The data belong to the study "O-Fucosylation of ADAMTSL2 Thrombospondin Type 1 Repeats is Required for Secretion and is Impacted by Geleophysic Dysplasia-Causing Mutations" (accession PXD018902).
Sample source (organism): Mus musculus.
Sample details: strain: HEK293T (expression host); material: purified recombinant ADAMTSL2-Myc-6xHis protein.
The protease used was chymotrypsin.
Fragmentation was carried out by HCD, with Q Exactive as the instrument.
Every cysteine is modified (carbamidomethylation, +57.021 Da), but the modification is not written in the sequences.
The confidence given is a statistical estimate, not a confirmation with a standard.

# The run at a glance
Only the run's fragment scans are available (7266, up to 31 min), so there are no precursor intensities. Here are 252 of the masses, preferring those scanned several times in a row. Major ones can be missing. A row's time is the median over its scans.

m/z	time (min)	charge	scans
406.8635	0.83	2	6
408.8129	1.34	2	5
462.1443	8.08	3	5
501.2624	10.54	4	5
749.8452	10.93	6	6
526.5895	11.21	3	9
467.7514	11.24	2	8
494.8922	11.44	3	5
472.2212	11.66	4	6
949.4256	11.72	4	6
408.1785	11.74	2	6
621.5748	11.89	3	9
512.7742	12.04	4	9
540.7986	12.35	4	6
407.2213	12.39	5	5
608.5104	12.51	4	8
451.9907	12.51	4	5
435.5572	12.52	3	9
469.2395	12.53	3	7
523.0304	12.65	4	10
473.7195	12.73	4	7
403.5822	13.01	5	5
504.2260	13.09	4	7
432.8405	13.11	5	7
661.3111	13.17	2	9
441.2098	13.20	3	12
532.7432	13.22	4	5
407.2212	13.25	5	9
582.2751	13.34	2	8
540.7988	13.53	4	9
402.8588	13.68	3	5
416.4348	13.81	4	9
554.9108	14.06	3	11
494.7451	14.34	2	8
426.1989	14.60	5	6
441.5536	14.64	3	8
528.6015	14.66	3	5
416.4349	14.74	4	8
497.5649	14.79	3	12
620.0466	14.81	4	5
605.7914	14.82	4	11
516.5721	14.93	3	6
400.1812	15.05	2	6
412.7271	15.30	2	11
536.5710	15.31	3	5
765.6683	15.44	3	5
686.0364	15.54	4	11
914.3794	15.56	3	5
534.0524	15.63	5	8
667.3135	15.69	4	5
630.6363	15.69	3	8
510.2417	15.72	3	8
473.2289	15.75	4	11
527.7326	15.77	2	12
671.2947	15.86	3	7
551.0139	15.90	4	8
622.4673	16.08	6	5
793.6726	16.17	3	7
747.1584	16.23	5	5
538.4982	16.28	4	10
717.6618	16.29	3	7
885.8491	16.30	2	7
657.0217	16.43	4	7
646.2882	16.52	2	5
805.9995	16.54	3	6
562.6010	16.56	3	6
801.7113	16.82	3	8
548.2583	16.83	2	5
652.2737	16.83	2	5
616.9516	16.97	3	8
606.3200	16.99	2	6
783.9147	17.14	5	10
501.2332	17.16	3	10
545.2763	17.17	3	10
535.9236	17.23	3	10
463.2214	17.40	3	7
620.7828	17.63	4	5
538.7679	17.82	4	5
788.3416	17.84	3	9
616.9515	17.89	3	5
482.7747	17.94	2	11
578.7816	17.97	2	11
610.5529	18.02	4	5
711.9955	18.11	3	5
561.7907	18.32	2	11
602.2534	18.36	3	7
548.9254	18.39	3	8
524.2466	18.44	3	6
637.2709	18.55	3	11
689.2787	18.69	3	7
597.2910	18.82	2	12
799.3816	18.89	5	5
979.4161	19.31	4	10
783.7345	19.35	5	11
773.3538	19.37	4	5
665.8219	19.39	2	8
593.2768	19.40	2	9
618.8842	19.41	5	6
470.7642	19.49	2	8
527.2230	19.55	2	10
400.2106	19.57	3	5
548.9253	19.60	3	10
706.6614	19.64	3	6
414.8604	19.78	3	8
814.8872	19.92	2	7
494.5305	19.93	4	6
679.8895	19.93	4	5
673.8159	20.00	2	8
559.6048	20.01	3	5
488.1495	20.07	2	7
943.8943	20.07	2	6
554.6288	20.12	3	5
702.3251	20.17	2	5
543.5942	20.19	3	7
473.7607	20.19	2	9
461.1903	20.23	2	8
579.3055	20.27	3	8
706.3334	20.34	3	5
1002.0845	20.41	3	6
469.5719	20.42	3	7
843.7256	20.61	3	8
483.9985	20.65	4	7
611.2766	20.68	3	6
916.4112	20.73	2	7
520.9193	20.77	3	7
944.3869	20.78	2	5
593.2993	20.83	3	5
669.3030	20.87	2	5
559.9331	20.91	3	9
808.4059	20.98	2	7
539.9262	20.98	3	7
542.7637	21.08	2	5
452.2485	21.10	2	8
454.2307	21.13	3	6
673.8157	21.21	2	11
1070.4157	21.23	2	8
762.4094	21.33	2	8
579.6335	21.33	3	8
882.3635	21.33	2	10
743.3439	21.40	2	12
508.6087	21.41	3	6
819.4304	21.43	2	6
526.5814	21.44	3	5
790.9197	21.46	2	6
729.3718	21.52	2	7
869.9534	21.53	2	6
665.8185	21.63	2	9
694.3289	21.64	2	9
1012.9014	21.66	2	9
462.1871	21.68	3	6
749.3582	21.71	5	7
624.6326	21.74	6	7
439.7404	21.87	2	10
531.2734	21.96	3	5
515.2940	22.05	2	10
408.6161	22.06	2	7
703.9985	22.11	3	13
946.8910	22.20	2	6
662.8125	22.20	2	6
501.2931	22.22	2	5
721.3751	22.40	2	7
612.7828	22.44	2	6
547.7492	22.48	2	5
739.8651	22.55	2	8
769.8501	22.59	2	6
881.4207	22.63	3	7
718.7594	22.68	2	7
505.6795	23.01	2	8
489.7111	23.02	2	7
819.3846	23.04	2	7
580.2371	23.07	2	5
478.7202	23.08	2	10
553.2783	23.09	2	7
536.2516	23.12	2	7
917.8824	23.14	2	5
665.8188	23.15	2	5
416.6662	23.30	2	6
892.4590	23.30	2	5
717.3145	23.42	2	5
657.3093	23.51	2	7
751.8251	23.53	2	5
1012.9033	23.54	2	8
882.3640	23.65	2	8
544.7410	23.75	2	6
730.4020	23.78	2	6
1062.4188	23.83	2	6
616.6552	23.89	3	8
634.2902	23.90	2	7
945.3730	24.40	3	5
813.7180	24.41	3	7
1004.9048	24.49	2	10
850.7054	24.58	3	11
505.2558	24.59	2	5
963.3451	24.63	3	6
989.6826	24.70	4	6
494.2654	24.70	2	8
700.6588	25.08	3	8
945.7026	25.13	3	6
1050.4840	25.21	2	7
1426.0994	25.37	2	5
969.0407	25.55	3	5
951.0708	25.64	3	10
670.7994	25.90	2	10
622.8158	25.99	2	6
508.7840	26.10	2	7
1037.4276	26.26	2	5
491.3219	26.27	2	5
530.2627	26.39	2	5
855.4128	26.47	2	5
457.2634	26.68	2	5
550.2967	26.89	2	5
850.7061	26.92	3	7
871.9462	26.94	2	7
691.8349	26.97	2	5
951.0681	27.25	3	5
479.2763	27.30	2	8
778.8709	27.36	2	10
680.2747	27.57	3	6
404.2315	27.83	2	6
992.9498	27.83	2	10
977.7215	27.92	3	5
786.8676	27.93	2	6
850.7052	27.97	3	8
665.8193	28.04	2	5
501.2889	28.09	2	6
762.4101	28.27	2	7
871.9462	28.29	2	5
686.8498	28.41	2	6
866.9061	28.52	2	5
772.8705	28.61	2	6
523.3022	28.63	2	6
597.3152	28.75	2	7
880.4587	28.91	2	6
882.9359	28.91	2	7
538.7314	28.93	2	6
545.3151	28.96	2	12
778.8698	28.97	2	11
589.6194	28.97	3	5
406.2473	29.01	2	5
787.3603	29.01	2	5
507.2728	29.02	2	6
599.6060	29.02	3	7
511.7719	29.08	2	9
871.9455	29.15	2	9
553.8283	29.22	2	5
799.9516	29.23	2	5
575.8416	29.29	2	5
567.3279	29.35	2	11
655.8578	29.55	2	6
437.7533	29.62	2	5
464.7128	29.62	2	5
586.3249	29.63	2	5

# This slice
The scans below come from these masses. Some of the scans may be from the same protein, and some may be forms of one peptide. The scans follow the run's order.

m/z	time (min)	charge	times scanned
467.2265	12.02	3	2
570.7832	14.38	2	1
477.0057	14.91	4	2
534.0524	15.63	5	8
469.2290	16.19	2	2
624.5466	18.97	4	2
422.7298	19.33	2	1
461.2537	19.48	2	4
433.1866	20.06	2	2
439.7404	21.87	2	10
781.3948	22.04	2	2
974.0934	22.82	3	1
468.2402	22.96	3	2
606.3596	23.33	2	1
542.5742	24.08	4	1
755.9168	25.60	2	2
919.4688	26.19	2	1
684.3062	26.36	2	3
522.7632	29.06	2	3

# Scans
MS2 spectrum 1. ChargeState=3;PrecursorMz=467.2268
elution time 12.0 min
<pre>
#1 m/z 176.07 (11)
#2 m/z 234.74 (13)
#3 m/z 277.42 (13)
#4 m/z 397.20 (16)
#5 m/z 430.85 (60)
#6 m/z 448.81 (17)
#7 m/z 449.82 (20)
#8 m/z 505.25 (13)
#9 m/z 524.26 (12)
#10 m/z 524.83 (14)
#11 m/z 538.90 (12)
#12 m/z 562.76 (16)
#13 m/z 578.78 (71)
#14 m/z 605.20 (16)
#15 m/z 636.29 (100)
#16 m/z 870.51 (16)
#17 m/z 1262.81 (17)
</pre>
Fragment assignments: 397.20 [y6 2+], 505.25 [y8 2+], 578.78 [y9 2+], 636.29 [y10 2+]
Ranking:
- KDFSESRNNRF - 90%

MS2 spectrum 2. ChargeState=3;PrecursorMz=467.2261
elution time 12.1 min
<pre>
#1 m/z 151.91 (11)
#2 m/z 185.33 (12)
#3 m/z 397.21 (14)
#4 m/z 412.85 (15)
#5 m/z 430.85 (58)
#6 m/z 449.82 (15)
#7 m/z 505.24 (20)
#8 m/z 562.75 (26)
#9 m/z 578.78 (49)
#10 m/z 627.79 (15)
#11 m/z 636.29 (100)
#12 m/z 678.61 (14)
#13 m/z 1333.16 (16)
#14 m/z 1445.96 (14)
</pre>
The same precursor as scan 1 and at about the same time. The peaks in common include scan 1's y6 2+, y8 2+, y9 2+ and y10 2+.
Fragment assignments: 397.21 [y6 2+], 505.24 [y8 2+], 578.78 [y9 2+], 636.29 [y10 2+], 627.79 [y10-NH3 2+]
Ranking:
- KDFSESRNNRF - 90%

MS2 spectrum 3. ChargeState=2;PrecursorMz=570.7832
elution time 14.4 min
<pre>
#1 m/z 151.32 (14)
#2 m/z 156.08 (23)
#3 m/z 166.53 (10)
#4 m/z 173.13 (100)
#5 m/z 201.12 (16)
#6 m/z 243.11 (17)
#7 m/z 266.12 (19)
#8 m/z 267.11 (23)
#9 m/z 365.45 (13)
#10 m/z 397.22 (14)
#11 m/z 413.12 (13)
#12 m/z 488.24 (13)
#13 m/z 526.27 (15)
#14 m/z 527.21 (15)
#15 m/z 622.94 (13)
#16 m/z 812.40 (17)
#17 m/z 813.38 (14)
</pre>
Fragment assignments: 156.08 [y1], 397.22 [y3], 526.27 [y4], 812.40 [y7], 201.12 [b2], 266.12 [y2-H2O], 267.11 [y2-NH3], 173.13 [a2], 243.11 [QN internal]
Ranking:
- SLQNTAEIQH - 99%

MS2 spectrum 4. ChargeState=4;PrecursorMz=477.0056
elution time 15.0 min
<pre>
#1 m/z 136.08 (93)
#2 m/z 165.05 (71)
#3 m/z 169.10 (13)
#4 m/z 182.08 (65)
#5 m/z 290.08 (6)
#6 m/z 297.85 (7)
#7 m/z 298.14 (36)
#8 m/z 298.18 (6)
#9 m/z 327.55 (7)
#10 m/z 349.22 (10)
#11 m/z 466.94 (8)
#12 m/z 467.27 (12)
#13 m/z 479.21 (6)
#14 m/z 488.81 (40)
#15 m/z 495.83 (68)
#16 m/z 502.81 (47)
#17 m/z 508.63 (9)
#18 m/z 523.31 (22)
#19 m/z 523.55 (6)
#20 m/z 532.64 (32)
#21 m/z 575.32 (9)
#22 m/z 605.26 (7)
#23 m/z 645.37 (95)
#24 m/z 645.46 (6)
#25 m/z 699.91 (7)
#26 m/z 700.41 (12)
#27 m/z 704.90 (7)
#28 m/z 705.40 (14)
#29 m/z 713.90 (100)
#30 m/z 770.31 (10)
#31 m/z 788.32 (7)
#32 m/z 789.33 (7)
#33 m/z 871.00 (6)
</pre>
Fragment assignments: 182.08 [y1], 479.21 [y4], 788.32 [y7], 349.22 [b5 2+], 297.85 [b7 3+], 502.81 [b8 2+], 645.37 [b11 2+], 713.90 [b12 2+], 508.63 [b13 3+], 575.32 [b15 3+], 770.31 [y7-H2O], 704.90 [b12-H2O 2+], 705.40 [b12-NH3 2+], 169.10 [PA internal], 298.14 [PAE internal], 136.08 [immonium Y]
Ranking:
- KRQRQPPLLGDHPAEY - 99%

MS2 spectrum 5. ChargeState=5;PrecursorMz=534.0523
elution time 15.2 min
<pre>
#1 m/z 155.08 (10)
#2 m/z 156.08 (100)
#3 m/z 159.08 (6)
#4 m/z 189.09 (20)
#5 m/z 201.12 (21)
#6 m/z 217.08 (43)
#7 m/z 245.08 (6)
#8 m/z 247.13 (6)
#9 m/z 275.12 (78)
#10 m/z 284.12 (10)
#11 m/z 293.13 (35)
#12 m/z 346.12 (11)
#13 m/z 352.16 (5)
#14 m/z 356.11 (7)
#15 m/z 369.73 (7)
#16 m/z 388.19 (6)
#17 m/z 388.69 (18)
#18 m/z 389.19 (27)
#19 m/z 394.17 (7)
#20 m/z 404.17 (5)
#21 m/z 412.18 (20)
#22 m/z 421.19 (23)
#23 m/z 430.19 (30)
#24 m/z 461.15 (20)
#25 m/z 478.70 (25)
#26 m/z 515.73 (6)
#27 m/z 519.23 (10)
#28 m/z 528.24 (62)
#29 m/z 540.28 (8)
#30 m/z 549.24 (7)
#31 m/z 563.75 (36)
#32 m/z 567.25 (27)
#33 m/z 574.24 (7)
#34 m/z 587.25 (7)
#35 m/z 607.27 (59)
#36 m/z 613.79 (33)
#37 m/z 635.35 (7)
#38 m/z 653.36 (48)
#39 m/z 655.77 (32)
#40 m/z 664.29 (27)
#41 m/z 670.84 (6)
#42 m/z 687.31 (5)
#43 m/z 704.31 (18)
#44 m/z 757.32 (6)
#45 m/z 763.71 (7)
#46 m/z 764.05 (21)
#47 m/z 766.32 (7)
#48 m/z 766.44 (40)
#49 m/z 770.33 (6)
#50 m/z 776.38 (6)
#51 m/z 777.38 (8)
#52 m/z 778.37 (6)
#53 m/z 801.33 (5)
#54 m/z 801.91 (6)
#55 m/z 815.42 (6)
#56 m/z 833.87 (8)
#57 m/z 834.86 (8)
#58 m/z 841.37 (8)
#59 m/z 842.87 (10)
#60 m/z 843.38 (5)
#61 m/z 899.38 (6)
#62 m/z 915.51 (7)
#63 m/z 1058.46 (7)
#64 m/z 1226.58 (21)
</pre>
Fragment assignments: 776.38 [y14 2+], 217.08 [b2], 1226.58 [b11], 613.79 [b11 2+], 574.24 [b5-H2O], 189.09 [a2]
Ranking:
- SEPMFVDAHVIPDGTDPNDAKVYF at M+2 - 30%

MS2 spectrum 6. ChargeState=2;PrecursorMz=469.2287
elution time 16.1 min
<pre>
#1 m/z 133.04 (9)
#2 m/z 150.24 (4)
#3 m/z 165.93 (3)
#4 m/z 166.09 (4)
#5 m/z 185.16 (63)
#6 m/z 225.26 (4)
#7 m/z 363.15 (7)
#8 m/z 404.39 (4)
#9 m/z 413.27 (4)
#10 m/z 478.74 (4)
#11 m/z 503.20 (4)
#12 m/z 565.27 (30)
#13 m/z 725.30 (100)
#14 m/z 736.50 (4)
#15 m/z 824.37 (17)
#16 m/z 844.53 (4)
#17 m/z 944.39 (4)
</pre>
Fragment assignments: 166.09 [y1], 565.27 [y5], 725.30 [y6], 363.15 [y6 2+], 824.37 [y7], 185.16 [a2], 503.20 [CGER internal], 133.04 [immonium C(cam)]
Ranking:
- LVCGERGF - 99%

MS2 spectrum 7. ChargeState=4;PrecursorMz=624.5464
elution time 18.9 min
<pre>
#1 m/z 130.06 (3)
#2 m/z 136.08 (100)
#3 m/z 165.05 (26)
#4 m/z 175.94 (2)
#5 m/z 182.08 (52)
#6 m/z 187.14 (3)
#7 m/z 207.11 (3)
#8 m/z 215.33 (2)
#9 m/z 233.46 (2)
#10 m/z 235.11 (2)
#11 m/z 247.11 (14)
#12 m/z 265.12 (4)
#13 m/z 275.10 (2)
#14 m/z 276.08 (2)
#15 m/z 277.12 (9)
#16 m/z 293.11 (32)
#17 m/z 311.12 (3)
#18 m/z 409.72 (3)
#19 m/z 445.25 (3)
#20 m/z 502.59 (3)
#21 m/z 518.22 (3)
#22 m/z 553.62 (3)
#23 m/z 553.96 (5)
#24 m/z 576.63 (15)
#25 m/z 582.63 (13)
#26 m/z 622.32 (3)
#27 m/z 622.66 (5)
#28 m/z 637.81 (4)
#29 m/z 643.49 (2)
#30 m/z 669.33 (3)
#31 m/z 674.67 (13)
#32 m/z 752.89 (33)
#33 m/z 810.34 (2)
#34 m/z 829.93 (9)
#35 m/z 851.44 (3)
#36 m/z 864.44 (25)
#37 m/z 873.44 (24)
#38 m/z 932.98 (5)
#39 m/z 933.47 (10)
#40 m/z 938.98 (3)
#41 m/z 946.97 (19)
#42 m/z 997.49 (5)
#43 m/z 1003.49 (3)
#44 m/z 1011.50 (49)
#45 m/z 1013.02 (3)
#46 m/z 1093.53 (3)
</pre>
Fragment assignments: 182.08 [y1], 311.12 [y2], 752.89 [b12 2+], 829.93 [b14 2+], 553.62 [b14 3+], 873.44 [b15 2+], 582.63 [b15 3+], 946.97 [b16 2+], 1011.50 [b17 2+], 674.67 [b17 3+], 293.11 [y2-H2O], 864.44 [b15-H2O 2+], 207.11 [SF-CO internal], 235.11 [SF internal], 277.12 [FE internal], 518.22 [PGSFE internal], 136.08 [immonium Y], 553.96 [b14 3+ isotope]
Ranking:
- HKEREQPPRFAQPGSFEYEY - 90%

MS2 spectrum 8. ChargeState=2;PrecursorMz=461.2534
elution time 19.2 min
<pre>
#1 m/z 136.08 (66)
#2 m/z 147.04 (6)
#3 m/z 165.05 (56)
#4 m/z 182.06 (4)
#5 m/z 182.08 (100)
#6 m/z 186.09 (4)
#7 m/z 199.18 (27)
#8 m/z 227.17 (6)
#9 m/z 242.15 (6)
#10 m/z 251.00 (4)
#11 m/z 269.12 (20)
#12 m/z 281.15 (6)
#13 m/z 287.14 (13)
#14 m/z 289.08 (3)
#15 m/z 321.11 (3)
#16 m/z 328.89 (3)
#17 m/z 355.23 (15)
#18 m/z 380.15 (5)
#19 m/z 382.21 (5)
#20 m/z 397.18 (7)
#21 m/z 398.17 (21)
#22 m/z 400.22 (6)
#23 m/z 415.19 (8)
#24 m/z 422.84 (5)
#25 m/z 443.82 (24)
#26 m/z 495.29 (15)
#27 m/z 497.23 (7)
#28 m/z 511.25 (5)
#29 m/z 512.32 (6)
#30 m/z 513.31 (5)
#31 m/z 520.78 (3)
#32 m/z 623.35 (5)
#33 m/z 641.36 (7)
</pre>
Fragment assignments: 182.08 [y1], 281.15 [y2], 227.17 [b2], 355.23 [b3], 513.31 [b5], 641.36 [b6], 495.29 [b5-H2O], 623.35 [b6-H2O], 199.18 [a2], 186.09 [QG internal], 242.15 [IQ internal], 269.12 [QGT-H2O internal], 287.14 [QGT internal], 400.22 [IQGT internal], 415.19 [QGTQ internal], 136.08 [immonium Y]
Ranking:
- LIQGTQVY - 85%

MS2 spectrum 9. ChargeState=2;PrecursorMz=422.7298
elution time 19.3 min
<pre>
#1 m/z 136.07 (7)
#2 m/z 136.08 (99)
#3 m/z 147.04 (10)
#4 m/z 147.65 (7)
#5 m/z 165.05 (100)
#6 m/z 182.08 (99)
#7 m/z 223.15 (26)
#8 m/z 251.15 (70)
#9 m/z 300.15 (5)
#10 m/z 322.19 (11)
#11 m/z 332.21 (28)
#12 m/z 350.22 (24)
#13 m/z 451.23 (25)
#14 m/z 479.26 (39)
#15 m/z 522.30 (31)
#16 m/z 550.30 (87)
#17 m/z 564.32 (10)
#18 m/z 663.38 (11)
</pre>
Fragment assignments: 182.08 [y1], 251.15 [b2], 350.22 [b3], 479.26 [b4], 550.30 [b5], 663.38 [b6], 332.21 [b3-H2O], 223.15 [a2], 522.30 [a5], 300.15 [VEA internal], 136.08 [immonium Y]
Ranking:
- HLVEALY - 99%

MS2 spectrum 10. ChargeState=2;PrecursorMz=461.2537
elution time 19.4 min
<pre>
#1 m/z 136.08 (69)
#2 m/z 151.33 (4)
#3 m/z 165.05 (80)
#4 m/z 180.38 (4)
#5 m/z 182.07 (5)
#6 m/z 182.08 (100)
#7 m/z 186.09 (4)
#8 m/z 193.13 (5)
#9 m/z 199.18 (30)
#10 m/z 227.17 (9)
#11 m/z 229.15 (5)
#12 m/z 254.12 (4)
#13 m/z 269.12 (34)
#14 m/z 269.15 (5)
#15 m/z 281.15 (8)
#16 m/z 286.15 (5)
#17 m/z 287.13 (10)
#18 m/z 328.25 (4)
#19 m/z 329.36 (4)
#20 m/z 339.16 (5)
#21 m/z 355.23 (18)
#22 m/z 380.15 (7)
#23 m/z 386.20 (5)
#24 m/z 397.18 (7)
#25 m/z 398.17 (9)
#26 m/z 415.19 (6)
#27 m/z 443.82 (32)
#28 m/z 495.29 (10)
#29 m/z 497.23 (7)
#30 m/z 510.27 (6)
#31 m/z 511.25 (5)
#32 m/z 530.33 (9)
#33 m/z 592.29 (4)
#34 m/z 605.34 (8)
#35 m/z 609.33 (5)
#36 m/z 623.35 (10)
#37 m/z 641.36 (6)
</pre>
Same precursor as scan 8 and at about the same time. The peaks in common include scan 8's b2, b3, b6, y1 and y2.
Fragment assignments: 182.08 [y1], 281.15 [y2], 227.17 [b2], 355.23 [b3], 641.36 [b6], 495.29 [b5-H2O], 623.35 [b6-H2O], 199.18 [a2], 186.09 [QG internal], 269.12 [QGT-H2O internal], 287.13 [QGT internal], 415.19 [QGTQ internal], 136.08 [immonium Y]
Ranking:
- LIQGTQVY - 98%

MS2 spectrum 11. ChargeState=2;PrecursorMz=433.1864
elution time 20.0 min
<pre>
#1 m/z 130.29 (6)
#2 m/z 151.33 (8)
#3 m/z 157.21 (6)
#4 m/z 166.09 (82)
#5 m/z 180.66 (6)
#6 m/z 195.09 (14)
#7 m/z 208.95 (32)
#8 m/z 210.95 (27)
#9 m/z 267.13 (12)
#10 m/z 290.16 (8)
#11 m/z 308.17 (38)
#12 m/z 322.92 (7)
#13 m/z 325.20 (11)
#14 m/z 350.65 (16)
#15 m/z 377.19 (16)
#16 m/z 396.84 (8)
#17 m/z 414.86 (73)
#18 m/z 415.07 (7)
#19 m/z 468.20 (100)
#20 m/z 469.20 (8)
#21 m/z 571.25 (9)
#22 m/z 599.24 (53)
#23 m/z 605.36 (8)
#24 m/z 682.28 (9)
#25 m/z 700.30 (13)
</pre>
Fragment assignments: 166.09 [y1], 267.13 [y2], 195.09 [b2], 308.17 [b3], 468.20 [b4], 599.24 [b5], 350.65 [b6 2+], 290.16 [b3-H2O], 682.28 [b6-H2O], 571.25 [a5]
Ranking:
- HGICMTF - 99%

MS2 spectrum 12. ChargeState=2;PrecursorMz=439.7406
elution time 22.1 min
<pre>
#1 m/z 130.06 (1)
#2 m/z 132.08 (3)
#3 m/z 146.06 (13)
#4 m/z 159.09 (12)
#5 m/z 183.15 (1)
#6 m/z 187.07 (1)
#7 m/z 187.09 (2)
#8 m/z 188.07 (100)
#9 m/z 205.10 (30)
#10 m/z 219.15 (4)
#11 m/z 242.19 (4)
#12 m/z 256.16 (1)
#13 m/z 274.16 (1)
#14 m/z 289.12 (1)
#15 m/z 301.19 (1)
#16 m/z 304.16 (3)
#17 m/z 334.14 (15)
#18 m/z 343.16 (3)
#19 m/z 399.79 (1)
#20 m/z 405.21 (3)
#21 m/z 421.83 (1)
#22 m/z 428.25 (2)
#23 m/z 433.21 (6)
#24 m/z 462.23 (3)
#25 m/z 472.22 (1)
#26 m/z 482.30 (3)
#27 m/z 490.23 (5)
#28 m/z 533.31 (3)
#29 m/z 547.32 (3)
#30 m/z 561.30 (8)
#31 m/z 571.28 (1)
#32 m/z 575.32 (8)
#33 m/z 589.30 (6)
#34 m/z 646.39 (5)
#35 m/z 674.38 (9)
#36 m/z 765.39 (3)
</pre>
Fragment assignments: 334.14 [y2], 462.23 [y3], 561.30 [y4], 205.10 [b2], 674.38 [b6], 187.09 [b2-H2O], 646.39 [a6], 159.09 [immonium W]
Ranking:
- GFLVKEW - 99%

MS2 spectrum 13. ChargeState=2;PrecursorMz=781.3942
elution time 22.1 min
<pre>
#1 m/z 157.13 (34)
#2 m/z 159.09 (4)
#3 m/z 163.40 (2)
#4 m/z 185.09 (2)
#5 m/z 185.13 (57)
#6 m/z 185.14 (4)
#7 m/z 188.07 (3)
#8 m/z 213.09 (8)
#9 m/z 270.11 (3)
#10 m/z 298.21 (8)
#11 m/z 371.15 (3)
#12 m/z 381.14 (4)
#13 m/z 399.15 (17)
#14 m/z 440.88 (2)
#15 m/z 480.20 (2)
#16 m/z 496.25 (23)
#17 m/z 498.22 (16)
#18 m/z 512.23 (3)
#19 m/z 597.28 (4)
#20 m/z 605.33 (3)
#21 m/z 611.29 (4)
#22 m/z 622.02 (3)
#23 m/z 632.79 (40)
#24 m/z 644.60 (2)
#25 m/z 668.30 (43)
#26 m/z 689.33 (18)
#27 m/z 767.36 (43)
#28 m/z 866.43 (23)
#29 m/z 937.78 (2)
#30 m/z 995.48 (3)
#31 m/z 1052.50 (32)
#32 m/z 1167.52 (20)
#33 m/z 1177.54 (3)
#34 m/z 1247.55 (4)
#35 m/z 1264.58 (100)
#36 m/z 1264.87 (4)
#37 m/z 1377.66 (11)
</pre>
Fragment assignments: 496.25 [y4], 668.30 [y6], 767.36 [y7], 866.43 [y8], 995.48 [y9], 1052.50 [y10], 1167.52 [y11], 1264.58 [y12], 632.79 [y12 2+], 1377.66 [y13], 689.33 [y13 2+], 185.13 [b2], 298.21 [b3], 1247.55 [y12-NH3], 157.13 [a2], 185.09 [PD-CO internal], 213.09 [PD internal], 270.11 [PDG internal], 399.15 [PDGE internal], 498.22 [PDGEV internal], 597.28 [PDGEVV internal]
Ranking:
- AILPDGEVVGDSARY - 99%

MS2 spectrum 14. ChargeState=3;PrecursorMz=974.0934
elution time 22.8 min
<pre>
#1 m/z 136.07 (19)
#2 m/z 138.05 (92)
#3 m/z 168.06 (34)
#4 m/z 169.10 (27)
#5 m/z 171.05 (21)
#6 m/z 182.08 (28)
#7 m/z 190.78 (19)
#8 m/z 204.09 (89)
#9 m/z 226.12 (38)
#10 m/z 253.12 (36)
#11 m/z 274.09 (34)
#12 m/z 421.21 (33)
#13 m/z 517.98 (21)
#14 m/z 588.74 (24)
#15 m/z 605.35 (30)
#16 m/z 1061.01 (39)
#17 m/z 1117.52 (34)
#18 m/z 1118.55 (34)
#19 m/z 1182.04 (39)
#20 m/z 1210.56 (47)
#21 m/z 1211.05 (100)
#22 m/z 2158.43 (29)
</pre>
Fragment assignments: no ion series assigned
Ranking: no peptide assigned

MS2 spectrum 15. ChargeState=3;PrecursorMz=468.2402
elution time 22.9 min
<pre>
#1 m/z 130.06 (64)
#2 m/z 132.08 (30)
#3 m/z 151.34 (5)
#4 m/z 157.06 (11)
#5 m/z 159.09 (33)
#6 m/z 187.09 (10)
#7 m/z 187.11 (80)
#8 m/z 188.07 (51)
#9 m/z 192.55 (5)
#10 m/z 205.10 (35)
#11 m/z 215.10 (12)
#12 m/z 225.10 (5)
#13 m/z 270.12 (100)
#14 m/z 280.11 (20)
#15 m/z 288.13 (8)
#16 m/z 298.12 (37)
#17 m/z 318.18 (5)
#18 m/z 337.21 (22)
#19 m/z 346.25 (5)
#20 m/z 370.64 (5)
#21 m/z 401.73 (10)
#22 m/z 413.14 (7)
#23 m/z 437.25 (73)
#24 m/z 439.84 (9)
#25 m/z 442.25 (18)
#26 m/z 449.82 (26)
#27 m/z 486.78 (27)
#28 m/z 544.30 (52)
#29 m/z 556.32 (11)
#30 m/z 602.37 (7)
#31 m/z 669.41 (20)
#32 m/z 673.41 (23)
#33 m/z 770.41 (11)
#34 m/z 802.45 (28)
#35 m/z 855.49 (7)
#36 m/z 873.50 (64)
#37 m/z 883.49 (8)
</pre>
Fragment assignments: 205.10 [y1], 318.18 [y2], 602.37 [y4], 673.41 [y5], 337.21 [y5 2+], 802.45 [y6], 401.73 [y6 2+], 873.50 [y7], 437.25 [y7 2+], 486.78 [y8 2+], 544.30 [y9 2+], 187.09 [y1-H2O], 298.12 [b2-H2O], 413.14 [b3-H2O], 288.13 [a2], 187.11 [DV-CO internal], 215.10 [DV internal], 159.09 [immonium W]
Ranking:
- EWDVAEARKIW - 99%

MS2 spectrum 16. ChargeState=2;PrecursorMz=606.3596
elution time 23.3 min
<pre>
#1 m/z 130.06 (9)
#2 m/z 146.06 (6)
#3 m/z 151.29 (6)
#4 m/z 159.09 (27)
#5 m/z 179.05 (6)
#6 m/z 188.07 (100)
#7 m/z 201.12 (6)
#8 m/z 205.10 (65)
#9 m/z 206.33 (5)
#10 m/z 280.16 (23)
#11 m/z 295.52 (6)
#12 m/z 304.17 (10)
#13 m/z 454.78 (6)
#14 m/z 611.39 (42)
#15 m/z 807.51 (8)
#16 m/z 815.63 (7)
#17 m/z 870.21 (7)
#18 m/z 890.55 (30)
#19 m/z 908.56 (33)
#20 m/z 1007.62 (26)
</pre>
Fragment assignments: 205.10 [y1], 304.17 [y2], 611.39 [b7], 807.51 [b9], 908.56 [b10], 454.78 [b10 2+], 1007.62 [b11], 890.55 [b10-H2O], 201.12 [VT internal], 159.09 [immonium W]
Ranking:
- KVAIAGAPVTVW - 90%

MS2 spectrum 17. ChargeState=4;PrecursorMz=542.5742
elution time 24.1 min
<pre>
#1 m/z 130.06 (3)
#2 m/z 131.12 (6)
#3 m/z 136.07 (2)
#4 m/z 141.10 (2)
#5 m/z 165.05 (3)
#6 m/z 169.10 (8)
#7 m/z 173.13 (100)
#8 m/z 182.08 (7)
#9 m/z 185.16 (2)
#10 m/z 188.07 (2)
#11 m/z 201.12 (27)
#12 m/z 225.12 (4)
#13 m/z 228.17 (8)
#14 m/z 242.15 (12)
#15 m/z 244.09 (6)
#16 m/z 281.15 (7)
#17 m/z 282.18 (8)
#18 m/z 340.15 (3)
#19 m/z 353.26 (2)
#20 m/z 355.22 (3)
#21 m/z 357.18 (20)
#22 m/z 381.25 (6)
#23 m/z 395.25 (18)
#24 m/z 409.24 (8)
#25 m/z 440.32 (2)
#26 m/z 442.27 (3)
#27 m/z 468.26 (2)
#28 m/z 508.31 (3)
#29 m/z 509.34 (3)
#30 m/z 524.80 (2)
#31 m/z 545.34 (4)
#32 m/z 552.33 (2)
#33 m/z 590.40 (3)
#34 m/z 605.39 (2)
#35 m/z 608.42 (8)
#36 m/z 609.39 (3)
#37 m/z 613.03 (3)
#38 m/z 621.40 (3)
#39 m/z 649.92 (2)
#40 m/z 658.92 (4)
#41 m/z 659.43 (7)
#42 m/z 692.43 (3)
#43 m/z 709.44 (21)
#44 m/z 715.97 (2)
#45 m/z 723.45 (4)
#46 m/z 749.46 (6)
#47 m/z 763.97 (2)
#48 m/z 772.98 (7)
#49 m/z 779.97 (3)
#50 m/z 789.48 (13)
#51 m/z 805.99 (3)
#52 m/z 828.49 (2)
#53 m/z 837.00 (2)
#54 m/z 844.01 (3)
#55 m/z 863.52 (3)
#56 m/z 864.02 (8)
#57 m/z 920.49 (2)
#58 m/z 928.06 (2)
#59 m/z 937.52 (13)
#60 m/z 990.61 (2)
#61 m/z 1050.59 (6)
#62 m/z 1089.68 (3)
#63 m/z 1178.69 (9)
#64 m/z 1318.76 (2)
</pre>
Fragment assignments: 182.08 [y1], 281.15 [y2], 409.24 [y3], 508.31 [y4], 621.40 [y5], 692.43 [y6], 789.48 [y7], 395.25 [y7 2+], 749.46 [y13 2+], 805.99 [y14 2+], 863.52 [y15 2+], 201.12 [b2], 442.27 [b4], 173.13 [a2], 141.10 [PA-CO internal], 169.10 [PA internal], 228.17 [VK internal], 242.15 [LQ internal], 244.09 [QD internal], 282.18 [PAI internal], 357.18 [LQD internal], 381.25 [PAIV internal], 440.32 [IVKV internal], 468.26 [PVRD internal], 509.34 [PAIVK internal], 608.42 [PAIVKV internal], 709.44 [PVRDLK internal], 136.07 [immonium Y]
Ranking:
- TVLQDIPVRDLKPAIVKVY - 99%

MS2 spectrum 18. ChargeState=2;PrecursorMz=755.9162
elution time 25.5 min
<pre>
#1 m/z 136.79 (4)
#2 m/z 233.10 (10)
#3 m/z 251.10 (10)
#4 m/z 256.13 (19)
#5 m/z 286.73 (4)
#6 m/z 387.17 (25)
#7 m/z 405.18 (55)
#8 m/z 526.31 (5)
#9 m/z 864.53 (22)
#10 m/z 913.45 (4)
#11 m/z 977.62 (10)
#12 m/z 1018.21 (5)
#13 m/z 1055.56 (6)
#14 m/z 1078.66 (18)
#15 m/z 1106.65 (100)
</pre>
Fragment assignments: 251.10 [y2], 405.18 [y4], 864.53 [b8], 977.62 [b9], 1106.65 [b10], 233.10 [y2-H2O], 387.17 [y4-H2O], 1078.66 [a10], 256.13 [PGT internal]
Ranking:
- VPRAILVDLEPGTM - 90%

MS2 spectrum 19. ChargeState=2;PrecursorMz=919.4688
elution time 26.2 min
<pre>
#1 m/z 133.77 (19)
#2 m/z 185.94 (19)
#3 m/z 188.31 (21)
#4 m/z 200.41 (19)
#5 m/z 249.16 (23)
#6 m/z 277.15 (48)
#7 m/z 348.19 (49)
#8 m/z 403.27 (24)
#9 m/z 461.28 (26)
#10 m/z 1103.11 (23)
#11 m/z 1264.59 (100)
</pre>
Fragment assignments: 1264.59 [y12], 277.15 [b2], 348.19 [b3], 461.28 [b4], 249.16 [a2]
Ranking:
- IYAILPDGEVVGDSARY - 90%

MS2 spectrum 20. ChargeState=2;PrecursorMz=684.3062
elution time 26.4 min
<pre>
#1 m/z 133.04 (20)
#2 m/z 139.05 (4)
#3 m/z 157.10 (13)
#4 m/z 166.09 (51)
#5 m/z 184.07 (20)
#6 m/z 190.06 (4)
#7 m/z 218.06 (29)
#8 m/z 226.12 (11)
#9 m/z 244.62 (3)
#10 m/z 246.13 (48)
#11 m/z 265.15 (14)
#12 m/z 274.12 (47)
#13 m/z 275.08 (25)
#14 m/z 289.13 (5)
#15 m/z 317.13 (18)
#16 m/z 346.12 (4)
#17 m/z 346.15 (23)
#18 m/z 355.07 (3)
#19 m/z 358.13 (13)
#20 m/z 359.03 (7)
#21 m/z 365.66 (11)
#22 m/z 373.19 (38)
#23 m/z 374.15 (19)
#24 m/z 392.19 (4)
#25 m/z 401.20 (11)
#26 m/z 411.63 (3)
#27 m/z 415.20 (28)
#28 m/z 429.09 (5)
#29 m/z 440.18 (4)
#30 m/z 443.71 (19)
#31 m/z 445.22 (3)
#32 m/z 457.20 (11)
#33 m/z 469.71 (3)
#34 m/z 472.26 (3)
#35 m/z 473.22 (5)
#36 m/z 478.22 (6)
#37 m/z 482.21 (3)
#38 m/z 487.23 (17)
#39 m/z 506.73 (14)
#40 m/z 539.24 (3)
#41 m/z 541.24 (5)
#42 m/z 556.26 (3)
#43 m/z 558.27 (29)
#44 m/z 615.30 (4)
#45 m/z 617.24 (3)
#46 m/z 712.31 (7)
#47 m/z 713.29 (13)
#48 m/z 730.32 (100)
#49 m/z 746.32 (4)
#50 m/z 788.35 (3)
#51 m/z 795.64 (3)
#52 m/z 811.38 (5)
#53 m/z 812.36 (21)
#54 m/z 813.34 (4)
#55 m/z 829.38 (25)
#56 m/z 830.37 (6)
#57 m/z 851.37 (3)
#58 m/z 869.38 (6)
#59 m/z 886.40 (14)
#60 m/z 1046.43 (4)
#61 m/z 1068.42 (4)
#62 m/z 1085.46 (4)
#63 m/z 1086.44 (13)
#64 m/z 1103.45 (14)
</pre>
Fragment assignments: 166.09 [y1], 265.15 [y2], 482.21 [y4], 274.12 [b2], 373.19 [b3], 487.23 [b4], 558.27 [b5], 730.32 [b7], 829.38 [b8], 886.40 [b9], 1046.43 [b10], 1103.45 [b11], 541.24 [b5-NH3], 712.31 [b7-H2O], 713.29 [b7-NH3], 811.38 [b8-H2O], 812.36 [b8-NH3], 869.38 [b9-NH3], 1086.44 [b11-NH3], 133.04 [a1], 246.13 [a2], 157.10 [VG internal], 190.06 [GC-CO internal], 218.06 [GC internal], 275.08 [GCG internal], 317.13 [VGC internal], 358.13 [NAGD internal], 374.15 [VGCG internal]
Ranking:
- CLVNAGDVGCGVF - 99%

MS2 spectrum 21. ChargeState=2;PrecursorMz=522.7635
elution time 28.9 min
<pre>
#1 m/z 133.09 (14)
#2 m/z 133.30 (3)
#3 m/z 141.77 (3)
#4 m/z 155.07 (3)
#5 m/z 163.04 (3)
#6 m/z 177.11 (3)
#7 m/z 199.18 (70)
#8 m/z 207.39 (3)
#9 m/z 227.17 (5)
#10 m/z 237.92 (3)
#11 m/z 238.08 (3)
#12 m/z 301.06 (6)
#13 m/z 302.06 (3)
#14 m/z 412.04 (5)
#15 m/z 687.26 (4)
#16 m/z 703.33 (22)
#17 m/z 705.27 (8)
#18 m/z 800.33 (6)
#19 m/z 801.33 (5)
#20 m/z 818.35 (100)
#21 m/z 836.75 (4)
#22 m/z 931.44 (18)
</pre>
Fragment assignments: no ion series assigned
Ranking: unknown

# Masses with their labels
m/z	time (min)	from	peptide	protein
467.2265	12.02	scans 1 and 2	KDFSESRNNRF	Hnrnpl
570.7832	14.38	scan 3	SLQNTAEIQH	-
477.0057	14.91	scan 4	KRQRQPPLLGDHPAEY	Hnrnpl
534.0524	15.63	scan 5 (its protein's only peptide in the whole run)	SEPMFVDAHVIPDGTDPNDAKVYF at M+2 (only a guess)	Sema3c, if the peptide is right (rests on one peptide)
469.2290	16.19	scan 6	LVCGERGF	Ins1 (or a close relative)
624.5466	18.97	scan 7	HKEREQPPRFAQPGSFEYEY	Nono
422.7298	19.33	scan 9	HLVEALY	Ins1 (or a close relative)
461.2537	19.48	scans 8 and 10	LIQGTQVY	Hpx
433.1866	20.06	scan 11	HGICMTF	-
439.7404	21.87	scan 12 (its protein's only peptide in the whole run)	GFLVKEW	NOS-I (rests on one peptide)
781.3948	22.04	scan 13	AILPDGEVVGDSARY	A2M of Bos taurus, a contaminant
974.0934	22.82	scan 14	no label	-
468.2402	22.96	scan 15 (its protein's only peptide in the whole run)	EWDVAEARKIW	Eef2 (rests on one peptide)
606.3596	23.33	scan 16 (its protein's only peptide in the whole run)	KVAIAGAPVTVW	Dpp9 (rests on one peptide)
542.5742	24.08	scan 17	TVLQDIPVRDLKPAIVKVY	A2M of Bos taurus, a contaminant
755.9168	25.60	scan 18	VPRAILVDLEPGTM	Tubb5 (or a close relative)
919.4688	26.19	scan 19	IYAILPDGEVVGDSARY	A2M of Bos taurus, a contaminant
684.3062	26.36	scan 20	CLVNAGDVGCGVF	-
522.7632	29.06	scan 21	no label	-

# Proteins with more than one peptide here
- Scans 1, 2 and 4: 2 peptides of Heterogeneous nuclear ribonucleoprotein L (Hnrnpl, Q8R081). These scans cover residues 299-314 and 472-482 of its 586 residues.
- Scans 6 and 9: 2 peptides of Insulin-1 (Ins1, P01325). These scans cover residues 34-48 of its 108 residues. Each could also come from a close relative.
- Scans 13, 17 and 19: 3 peptides of Alpha-2-macroglobulin (A2M, Q7SIH1, Bos taurus), a common contaminant. These scans cover residues 542-558 and 1468-1486 of its 1510 residues.